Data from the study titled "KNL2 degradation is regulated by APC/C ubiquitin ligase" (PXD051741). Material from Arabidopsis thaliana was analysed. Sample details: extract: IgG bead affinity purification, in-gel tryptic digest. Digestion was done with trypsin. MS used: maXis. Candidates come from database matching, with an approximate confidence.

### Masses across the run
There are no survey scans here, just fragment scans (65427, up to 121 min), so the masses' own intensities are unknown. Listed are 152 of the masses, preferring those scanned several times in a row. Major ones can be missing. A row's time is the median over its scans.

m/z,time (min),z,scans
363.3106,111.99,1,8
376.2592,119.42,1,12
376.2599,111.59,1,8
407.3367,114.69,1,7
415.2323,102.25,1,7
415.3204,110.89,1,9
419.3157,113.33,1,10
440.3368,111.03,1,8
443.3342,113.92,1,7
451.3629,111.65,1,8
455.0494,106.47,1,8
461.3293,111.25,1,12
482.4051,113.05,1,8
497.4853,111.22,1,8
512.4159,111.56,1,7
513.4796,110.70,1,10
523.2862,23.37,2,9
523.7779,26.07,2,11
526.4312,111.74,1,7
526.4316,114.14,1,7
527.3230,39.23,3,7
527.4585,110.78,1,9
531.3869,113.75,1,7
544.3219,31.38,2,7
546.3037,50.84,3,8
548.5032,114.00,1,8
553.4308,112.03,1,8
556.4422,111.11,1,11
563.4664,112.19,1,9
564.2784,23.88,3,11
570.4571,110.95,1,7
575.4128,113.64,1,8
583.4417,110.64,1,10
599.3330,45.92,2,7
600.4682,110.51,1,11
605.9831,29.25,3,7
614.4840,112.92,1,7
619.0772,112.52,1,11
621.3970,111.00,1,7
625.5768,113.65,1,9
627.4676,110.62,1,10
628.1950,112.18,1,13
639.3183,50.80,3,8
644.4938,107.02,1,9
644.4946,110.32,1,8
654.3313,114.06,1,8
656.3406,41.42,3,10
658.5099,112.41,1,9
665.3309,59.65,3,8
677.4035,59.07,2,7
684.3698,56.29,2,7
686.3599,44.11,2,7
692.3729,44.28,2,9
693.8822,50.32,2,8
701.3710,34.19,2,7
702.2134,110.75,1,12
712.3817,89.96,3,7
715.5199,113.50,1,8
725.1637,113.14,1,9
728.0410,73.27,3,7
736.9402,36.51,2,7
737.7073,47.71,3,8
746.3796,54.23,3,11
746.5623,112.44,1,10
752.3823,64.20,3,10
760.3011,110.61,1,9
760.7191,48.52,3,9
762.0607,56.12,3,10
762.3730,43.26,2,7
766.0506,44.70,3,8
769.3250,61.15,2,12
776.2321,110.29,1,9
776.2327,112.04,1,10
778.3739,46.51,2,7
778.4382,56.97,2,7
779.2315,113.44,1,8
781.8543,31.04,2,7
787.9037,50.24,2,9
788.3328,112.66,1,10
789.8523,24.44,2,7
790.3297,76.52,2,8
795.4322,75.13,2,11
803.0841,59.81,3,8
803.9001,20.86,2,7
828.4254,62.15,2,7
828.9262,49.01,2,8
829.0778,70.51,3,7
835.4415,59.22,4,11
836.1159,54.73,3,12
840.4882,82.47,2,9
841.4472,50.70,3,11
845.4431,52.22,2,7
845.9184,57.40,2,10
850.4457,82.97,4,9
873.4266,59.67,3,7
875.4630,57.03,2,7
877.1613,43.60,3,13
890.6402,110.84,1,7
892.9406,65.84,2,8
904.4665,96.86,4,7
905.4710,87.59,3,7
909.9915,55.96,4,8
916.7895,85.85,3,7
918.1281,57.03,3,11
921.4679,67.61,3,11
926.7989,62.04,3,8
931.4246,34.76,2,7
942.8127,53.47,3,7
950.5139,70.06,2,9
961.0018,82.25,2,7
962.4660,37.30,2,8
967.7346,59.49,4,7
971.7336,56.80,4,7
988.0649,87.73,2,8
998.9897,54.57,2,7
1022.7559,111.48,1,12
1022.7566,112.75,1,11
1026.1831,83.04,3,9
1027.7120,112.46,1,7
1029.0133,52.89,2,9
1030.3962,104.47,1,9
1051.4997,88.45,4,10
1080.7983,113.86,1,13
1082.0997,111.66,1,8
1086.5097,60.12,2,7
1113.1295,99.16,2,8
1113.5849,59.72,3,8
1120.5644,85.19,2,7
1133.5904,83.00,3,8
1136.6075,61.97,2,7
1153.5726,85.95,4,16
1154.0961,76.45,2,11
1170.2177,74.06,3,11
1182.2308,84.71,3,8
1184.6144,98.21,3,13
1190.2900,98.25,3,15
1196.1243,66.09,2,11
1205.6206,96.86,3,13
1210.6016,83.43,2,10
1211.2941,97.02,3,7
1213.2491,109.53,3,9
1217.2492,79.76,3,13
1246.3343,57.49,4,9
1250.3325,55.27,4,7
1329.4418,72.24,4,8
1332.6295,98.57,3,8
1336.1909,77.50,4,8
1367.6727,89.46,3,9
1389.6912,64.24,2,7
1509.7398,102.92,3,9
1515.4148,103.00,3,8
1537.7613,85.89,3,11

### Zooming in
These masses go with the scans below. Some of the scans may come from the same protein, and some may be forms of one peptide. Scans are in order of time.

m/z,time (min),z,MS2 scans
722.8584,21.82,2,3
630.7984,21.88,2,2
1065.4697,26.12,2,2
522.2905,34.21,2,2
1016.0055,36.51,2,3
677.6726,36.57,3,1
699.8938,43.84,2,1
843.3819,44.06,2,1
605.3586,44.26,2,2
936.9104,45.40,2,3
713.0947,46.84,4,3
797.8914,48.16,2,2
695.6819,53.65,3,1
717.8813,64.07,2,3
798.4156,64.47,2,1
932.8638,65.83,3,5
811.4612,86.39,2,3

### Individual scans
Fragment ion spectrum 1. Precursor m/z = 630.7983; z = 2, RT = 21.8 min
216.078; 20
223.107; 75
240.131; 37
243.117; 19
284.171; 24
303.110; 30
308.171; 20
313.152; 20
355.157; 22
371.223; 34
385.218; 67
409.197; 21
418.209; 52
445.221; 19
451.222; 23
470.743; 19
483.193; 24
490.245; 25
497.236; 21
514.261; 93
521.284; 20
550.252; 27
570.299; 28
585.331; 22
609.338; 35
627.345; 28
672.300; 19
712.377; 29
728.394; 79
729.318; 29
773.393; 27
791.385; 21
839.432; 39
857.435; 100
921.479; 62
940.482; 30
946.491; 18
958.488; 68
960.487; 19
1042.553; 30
First choice: AAC[+57.0215]TETIETHK (prob. 0.99)
Source protein: Eukaryotic translation initiation factor 2 subunit alpha homolog (At2g40290, Q9SIZ2)
Assignments: y2 = 284.171, b3 = 303.110, y3 = 385.218, y8-H2O^2+ = 470.743, y4-NH3 = 497.236, y4 = 514.261, y5-H2O = 609.338, y5 = 627.345, y6 = 728.394, b7-H2O = 729.318, y7-H2O = 839.432, y7 = 857.435, y8 = 958.488

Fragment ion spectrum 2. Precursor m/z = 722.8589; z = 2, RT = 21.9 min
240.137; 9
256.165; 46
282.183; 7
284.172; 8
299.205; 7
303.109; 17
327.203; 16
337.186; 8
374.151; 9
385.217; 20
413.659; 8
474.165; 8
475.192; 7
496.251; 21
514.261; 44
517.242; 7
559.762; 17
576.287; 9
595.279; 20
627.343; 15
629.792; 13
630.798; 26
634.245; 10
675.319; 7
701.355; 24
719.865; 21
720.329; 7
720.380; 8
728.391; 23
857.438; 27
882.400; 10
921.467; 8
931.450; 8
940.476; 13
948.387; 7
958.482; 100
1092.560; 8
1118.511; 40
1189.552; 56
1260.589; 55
Compared with scan 1, the neutral mass is about 184.12 Da heavier. The peaks in common include scan 1's y2, y3, y4, y5, y6, y7 and y8.
First choice: AIAAC[+57.0215]TETIETHK (prob. 0.99)
Source protein: Eukaryotic translation initiation factor 2 subunit alpha homolog (At2g40290, Q9SIZ2)
Assignments: b3 = 256.165, y2 = 284.172, internal-AAC[+57.0215] = 303.109, b4 = 327.203, y3 = 385.217, y4-H2O = 496.251, y4 = 514.261, y9^2+ = 559.762, y10^2+ = 595.279, y5 = 627.343, y11^2+ = 630.798, y6 = 728.391, y7 = 857.438, b9 = 931.450, y8-H2O = 940.476, y8 = 958.482, y9 = 1118.511, y10 = 1189.552, y11 = 1260.589

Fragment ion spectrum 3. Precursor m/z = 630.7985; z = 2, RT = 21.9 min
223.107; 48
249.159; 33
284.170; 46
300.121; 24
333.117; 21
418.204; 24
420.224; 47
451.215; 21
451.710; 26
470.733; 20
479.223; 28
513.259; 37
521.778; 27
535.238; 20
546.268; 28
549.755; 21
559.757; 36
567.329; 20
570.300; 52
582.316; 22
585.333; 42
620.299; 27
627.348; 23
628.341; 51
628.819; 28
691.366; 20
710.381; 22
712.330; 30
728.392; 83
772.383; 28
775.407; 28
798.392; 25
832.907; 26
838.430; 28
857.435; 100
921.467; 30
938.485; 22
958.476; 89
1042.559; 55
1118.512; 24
The same precursor as scan 1 and at about the same time. The peaks in common include that scan's y2, y5, y6, y7 and y8.
First choice: AAC[+57.0215]TETIETHK (prob. 0.99)
Source protein: Eukaryotic translation initiation factor 2 subunit alpha homolog (At2g40290, Q9SIZ2)
Assignments: y2 = 284.170, y7-H2O^2+ = 420.224, y8-H2O^2+ = 470.733, y9^2+ = 559.757, y5 = 627.348, y6-H2O = 710.381, y6 = 728.392, y7 = 857.435, y8 = 958.476, y9 = 1118.512

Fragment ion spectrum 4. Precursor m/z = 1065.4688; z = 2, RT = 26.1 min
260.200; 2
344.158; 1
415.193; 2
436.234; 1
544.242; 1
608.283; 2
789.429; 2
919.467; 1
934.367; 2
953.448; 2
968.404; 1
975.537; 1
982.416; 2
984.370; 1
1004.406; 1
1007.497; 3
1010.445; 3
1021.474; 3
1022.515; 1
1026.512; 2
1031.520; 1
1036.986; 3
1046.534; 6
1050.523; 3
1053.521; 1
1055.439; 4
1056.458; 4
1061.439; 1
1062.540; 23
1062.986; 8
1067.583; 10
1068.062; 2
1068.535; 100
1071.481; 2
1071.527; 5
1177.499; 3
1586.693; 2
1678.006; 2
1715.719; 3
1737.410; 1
First choice: GGQTAESSDTSGVSDSDLSTTK (prob. 0.90)
Source protein: Protein PARALOG OF AIPP2 (PAIPP2, F4KE59)
Assignments: b4 = 344.158, b5 = 415.193, y4 = 436.234, b6 = 544.242, b10 = 934.367, y9 = 953.448, precursor-H2O^2+ = 1056.458, b13 = 1177.499, y16 = 1586.693, y17 = 1715.719

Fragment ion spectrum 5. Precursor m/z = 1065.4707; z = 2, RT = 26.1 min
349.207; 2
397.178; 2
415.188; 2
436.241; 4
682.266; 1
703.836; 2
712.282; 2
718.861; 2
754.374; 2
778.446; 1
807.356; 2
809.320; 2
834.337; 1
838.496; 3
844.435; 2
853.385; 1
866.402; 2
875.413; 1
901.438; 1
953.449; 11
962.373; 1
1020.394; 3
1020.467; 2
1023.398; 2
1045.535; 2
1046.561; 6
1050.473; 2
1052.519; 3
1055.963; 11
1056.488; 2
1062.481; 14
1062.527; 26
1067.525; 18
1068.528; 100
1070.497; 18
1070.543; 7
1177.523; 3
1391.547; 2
The same precursor as scan 4 and at about the same time. Recurring here: scan 4's b5, y4 and y9.
First choice: GGQTAESSDTSGVSDSDLSTTK (prob. 0.90)
Source protein: Protein PARALOG OF AIPP2 (PAIPP2, F4KE59)
Assignments: y3 = 349.207, b5-H2O = 397.178, b5 = 415.188, y4 = 436.241, y8 = 866.402, y9 = 953.449, y10 = 1052.519

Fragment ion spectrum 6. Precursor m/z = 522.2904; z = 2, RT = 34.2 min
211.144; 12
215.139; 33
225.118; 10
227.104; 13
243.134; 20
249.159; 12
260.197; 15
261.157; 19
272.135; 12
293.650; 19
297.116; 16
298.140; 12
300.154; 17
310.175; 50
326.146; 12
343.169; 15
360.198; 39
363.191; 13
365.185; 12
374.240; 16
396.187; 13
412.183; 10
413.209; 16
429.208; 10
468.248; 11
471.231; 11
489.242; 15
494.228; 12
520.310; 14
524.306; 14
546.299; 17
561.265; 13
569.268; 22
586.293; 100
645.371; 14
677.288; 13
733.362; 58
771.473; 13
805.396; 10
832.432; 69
First choice: EQGIEILNK (prob. 0.90)
Source protein: Eukaryotic translation initiation factor 2 subunit alpha homolog (At2g40290, Q9SIZ2)
Assignments: y2 = 261.157, b3-H2O = 297.116, y3 = 374.240

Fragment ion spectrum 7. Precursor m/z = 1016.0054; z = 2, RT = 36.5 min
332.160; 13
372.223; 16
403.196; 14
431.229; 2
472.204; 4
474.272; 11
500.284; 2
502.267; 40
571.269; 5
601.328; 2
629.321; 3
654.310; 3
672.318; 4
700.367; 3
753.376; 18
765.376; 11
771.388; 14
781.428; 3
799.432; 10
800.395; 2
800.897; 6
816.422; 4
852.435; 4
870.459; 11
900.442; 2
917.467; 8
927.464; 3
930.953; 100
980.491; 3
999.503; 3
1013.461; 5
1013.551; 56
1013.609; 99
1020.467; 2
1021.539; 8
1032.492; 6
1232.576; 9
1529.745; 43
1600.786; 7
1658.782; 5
First choice: AVPYAPTVEADTGTGTQPAGK (prob. 0.99)
Source protein: Nuclear pore complex protein NUP98A (NUP98A, Q8RY25)
Assignments: internal-PYA = 332.160, y4 = 372.223, b4 = 431.229, a5 = 474.272, y5 = 500.284, b5 = 502.267, y6 = 601.328, b7 = 700.367, y16^2+ = 765.376, b8-H2O = 781.428, b8 = 799.432, y17^2+ = 800.897, y9 = 816.422, y10-NH3 = 900.442, y10 = 917.467, y19^2+ = 930.953, y20^2+ = 980.491, b10 = 999.503, y11 = 1032.492, y13 = 1232.576, y16 = 1529.745, y17 = 1600.786

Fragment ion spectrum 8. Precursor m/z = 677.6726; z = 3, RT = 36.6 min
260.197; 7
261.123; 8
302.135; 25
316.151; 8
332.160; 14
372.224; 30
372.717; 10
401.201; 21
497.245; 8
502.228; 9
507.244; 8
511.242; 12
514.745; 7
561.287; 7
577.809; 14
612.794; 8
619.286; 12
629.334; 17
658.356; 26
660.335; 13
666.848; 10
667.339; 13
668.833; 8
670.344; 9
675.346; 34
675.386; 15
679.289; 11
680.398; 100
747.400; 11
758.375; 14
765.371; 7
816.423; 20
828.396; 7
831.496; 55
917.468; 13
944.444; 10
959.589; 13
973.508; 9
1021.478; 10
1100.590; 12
Same neutral mass as scan 7, at another charge and at about the same time. Shared peaks include scan 7's y4, y9, y10 and y16^2+.
First choice: AVPYAPTVEADTGTGTQPAGK (prob. 0.90)
Source protein: Nuclear pore complex protein NUP98A (NUP98A, Q8RY25)
Assignments: y4 = 372.224, y7 = 658.356, y16^2+ = 765.371, y9 = 816.423, y10 = 917.468

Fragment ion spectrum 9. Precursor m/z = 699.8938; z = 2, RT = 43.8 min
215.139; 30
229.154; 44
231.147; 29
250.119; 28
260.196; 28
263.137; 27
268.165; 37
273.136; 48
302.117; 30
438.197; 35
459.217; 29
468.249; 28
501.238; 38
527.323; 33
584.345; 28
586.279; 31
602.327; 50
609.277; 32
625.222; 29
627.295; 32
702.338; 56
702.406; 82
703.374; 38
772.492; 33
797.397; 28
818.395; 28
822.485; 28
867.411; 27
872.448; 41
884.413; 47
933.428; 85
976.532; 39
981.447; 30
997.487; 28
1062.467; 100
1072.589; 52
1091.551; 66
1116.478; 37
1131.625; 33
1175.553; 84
First choice: not identified

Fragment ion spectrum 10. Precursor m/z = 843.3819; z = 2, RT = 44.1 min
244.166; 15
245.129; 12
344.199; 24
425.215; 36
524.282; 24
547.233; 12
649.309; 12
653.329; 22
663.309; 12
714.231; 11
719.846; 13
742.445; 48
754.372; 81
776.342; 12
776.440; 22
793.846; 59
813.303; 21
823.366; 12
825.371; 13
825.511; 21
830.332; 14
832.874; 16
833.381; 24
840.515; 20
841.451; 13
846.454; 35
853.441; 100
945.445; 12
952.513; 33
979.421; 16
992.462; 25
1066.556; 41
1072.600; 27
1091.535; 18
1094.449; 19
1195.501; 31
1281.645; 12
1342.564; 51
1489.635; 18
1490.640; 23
First choice: VPFFTDDEESSSTPK (prob. 0.99)
Source protein: Nuclear pore complex protein NUP98A (NUP98A, Q8RY25)
Assignments: y2 = 244.166, b3 = 344.199, y14^2+ = 793.846, y9 = 979.421, y10 = 1094.449, y11 = 1195.501, y12 = 1342.564, y13 = 1489.635, y13 iso1 = 1490.640

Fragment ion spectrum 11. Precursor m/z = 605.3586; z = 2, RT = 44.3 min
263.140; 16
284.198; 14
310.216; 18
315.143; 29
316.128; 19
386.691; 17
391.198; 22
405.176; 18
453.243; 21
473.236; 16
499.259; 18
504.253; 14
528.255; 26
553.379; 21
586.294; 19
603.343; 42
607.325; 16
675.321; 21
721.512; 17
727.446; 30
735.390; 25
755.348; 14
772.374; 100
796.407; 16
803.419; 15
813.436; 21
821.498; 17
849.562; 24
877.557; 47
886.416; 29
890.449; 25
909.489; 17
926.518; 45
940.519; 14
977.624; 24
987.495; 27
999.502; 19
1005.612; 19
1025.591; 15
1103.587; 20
First choice: ALVIRPVQQW (prob. 0.99)
Source protein: Nuclear pore complex protein NUP98A (NUP98A, Q8RY25)
Assignments: b3 = 284.198, y2-H2O = 315.143, y2-NH3 = 316.128, internal-PVQQ = 453.243, b5 = 553.379, y6-NH3 = 796.407, y6 = 813.436, a8 = 849.562, b8 = 877.557, y7-NH3 = 909.489, y7 = 926.518, a9 = 977.624, b9 = 1005.612, y8 = 1025.591

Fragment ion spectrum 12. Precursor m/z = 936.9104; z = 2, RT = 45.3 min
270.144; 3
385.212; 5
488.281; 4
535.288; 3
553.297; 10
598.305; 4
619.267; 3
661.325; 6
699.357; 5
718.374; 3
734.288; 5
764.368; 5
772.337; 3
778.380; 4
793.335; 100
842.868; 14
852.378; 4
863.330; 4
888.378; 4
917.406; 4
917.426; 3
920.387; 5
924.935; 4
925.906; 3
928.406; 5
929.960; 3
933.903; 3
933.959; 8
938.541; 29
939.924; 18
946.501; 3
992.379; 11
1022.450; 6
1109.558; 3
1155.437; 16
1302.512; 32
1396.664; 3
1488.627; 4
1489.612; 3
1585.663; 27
First choice: TSVPSVFYEEDEDEAR (prob. 0.99)
Source protein: RNA-binding motif protein 25 (RBM25, Q8VY15)
Assignments: b3-H2O = 270.144, b4 = 385.212, b6-H2O = 553.297, y5 = 619.267, b7 = 718.374, y6 = 734.288, y13^2+ = 793.335, y14^2+ = 842.868, y7 = 863.330, precursor-NH3^2+ = 928.406, y8 = 992.379, y9 = 1155.437, y10 = 1302.512, y12 = 1488.627, y13 = 1585.663

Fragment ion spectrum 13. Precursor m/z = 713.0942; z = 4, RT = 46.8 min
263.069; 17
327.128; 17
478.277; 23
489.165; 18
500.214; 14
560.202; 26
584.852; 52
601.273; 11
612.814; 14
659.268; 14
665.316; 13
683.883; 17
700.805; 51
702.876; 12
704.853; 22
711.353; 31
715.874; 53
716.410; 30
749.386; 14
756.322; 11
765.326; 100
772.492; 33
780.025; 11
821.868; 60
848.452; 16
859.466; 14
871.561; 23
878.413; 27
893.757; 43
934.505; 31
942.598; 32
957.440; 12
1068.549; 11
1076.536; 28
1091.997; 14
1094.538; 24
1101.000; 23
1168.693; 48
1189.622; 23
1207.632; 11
First choice: unidentified

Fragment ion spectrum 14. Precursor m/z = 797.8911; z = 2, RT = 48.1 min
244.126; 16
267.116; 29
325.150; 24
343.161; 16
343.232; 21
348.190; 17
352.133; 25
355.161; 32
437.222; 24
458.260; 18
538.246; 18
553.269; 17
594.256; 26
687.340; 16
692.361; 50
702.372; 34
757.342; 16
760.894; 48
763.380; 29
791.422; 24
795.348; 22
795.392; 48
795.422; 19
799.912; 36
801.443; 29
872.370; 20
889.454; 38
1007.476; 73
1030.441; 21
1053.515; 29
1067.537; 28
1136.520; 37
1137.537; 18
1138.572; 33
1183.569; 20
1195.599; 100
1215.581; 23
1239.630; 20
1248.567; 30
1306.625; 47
First choice: AEAQGAEFVSFDPVK (prob. 0.99)
Source protein: Nuclear pore complex protein NUP98A (NUP98A, Q8RY25)
Assignments: a3 = 244.126, y3 = 343.232, y4 = 458.260, y6 = 692.361, y7 = 791.422, y9 = 1067.537, y10 = 1138.572, y11 = 1195.599, y12-NH3 = 1306.625

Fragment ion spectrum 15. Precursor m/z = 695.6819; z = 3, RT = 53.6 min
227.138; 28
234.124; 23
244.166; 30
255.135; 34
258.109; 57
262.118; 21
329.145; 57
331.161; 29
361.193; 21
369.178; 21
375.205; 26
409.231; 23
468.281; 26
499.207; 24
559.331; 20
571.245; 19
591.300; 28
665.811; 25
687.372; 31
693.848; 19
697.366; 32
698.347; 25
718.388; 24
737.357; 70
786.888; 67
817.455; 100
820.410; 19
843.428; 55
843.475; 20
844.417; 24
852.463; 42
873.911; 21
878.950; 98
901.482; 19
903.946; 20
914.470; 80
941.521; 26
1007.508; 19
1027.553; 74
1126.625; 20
First choice: AGEAAIVYEHGADIEALMPK (prob. 0.99)
Source protein: Nuclear pore complex protein NUP98A (NUP98A, Q8RY25)
Assignments: y2-NH3 = 227.138, y2 = 244.166, b3 = 258.109, b4 = 329.145, y3 = 375.205, y5 = 559.331, y11^2+ = 591.300, y13^2+ = 737.357, y14^2+ = 786.888, y15^2+ = 843.428, y16^2+ = 878.950, y17^2+ = 914.470, y19^2+ = 1007.508

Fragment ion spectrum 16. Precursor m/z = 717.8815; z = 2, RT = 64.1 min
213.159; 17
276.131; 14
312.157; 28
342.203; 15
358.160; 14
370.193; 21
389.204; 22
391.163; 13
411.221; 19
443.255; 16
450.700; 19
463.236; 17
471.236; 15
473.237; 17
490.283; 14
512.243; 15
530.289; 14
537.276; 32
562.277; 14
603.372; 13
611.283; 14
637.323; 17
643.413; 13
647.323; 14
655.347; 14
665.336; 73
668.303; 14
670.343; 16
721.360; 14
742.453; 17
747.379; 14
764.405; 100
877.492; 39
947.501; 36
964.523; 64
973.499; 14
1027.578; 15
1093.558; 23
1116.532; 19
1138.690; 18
First choice: LDLESLVQFNTR (prob. 0.99)
Source protein: Nuclear pore complex protein NUP98A (NUP98A, Q8RY25)
Assignments: internal-LV = 213.159, b3 = 342.203, internal-DLE = 358.160, y4 = 537.276, y5-H2O = 647.323, y5 = 665.336, y6-NH3 = 747.379, y6 = 764.405, y7 = 877.492, y8-NH3 = 947.501, y8 = 964.523, y9 = 1093.558

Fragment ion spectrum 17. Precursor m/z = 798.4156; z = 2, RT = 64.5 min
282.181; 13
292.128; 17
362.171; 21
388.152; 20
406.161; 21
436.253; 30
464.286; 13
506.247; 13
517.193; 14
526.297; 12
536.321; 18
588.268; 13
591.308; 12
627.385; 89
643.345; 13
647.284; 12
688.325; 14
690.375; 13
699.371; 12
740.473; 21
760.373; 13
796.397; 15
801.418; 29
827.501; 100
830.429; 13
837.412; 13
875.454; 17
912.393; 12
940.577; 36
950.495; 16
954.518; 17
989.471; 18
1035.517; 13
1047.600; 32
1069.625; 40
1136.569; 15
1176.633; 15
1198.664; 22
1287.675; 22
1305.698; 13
First choice: YQQEGINWLGFLK (prob. 0.90)
Source protein: TATA-binding protein-associated factor BTAF1 (BTAF1, B5BT18)
Assignments: b2 = 292.128, y4 = 464.286, y9 = 1047.600, y10 = 1176.633, y11-NH3 = 1287.675

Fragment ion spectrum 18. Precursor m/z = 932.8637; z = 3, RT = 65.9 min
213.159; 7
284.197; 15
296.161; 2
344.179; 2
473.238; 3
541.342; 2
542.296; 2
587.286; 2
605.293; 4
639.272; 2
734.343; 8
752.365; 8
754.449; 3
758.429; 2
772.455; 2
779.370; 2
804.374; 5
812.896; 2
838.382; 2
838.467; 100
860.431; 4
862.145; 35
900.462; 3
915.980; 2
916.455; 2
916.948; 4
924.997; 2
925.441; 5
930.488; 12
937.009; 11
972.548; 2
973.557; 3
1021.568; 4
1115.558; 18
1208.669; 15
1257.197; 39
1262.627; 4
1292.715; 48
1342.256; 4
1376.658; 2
First choice: LVAPPLYVLTTQTLDKEQGIEILNK (prob. 0.90)
Source protein: Eukaryotic translation initiation factor 2 subunit alpha homolog (At2g40290, Q9SIZ2)
Assignments: b2 = 213.159, b3 = 284.197, b7 = 754.449, y22^3+ = 838.467, y23^3+ = 862.145, y21^2+ = 1208.669, y22^2+ = 1257.197, y23^2+ = 1292.715, y24^2+ = 1342.256

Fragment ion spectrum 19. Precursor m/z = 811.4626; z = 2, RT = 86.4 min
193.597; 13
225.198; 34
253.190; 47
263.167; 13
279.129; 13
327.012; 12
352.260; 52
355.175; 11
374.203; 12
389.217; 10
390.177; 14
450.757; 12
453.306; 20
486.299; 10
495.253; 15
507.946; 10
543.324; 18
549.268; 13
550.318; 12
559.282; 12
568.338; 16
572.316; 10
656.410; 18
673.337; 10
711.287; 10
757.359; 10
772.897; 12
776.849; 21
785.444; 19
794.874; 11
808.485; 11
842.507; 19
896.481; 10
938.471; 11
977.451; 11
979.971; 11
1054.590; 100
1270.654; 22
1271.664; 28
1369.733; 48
First choice: [+26.0157]-ILVTDPDSVLGPLTR (prob. 0.85) or none of these (prob. 0.15)
Source protein: Eukaryotic translation initiation factor 2 subunit alpha homolog (At2g40290, Q9SIZ2)
Assignments: a2 = 225.198, b2 = 253.190, b3 = 352.260, b4 = 453.306, y4 = 486.299, y5 = 543.324, b5-H2O = 550.318, b5 = 568.338, y6 = 656.410, y8 = 842.507, y10 = 1054.590, y12 = 1270.654, y12 iso1 = 1271.664, y13 = 1369.733

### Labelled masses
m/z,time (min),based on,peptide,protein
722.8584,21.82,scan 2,AIAAC[+57.0215]TETIETHK,At2g40290
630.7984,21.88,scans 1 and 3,AAC[+57.0215]TETIETHK,At2g40290
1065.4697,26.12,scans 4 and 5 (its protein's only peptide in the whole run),GGQTAESSDTSGVSDSDLSTTK,PAIPP2 (rests on one peptide)
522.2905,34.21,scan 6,EQGIEILNK,At2g40290
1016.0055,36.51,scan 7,AVPYAPTVEADTGTGTQPAGK,NUP98A
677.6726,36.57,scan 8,AVPYAPTVEADTGTGTQPAGK,NUP98A
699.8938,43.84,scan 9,unassigned,-
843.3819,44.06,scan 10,VPFFTDDEESSSTPK,NUP98A
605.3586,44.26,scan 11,ALVIRPVQQW,NUP98A
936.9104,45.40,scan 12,TSVPSVFYEEDEDEAR,RBM25
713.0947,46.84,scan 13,unassigned,-
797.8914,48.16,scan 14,AEAQGAEFVSFDPVK,NUP98A
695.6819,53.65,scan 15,AGEAAIVYEHGADIEALMPK,NUP98A
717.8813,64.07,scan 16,LDLESLVQFNTR,NUP98A
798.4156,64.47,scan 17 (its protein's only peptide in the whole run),YQQEGINWLGFLK,BTAF1 (rests on one peptide)
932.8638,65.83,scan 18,LVAPPLYVLTTQTLDKEQGIEILNK,At2g40290
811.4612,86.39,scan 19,[+26.0157]-ILVTDPDSVLGPLTR,At2g40290

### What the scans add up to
- Scans 1, 2, 3, 6, 18 and 19: 5 peptides of Eukaryotic translation initiation factor 2 subunit alpha homolog (At2g40290, Q9SIZ2). These scans cover residues 151-165 and 245-282 of its 344 residues.
- Scans 7, 8, 10, 11, 14, 15 and 16: 6 peptides of Nuclear pore complex protein NUP98A (NUP98A, Q8RY25). These scans cover residues 348-368, 744-758, 771-780, 863-882, 935-946 and 1003-1017 of its 1041 residues.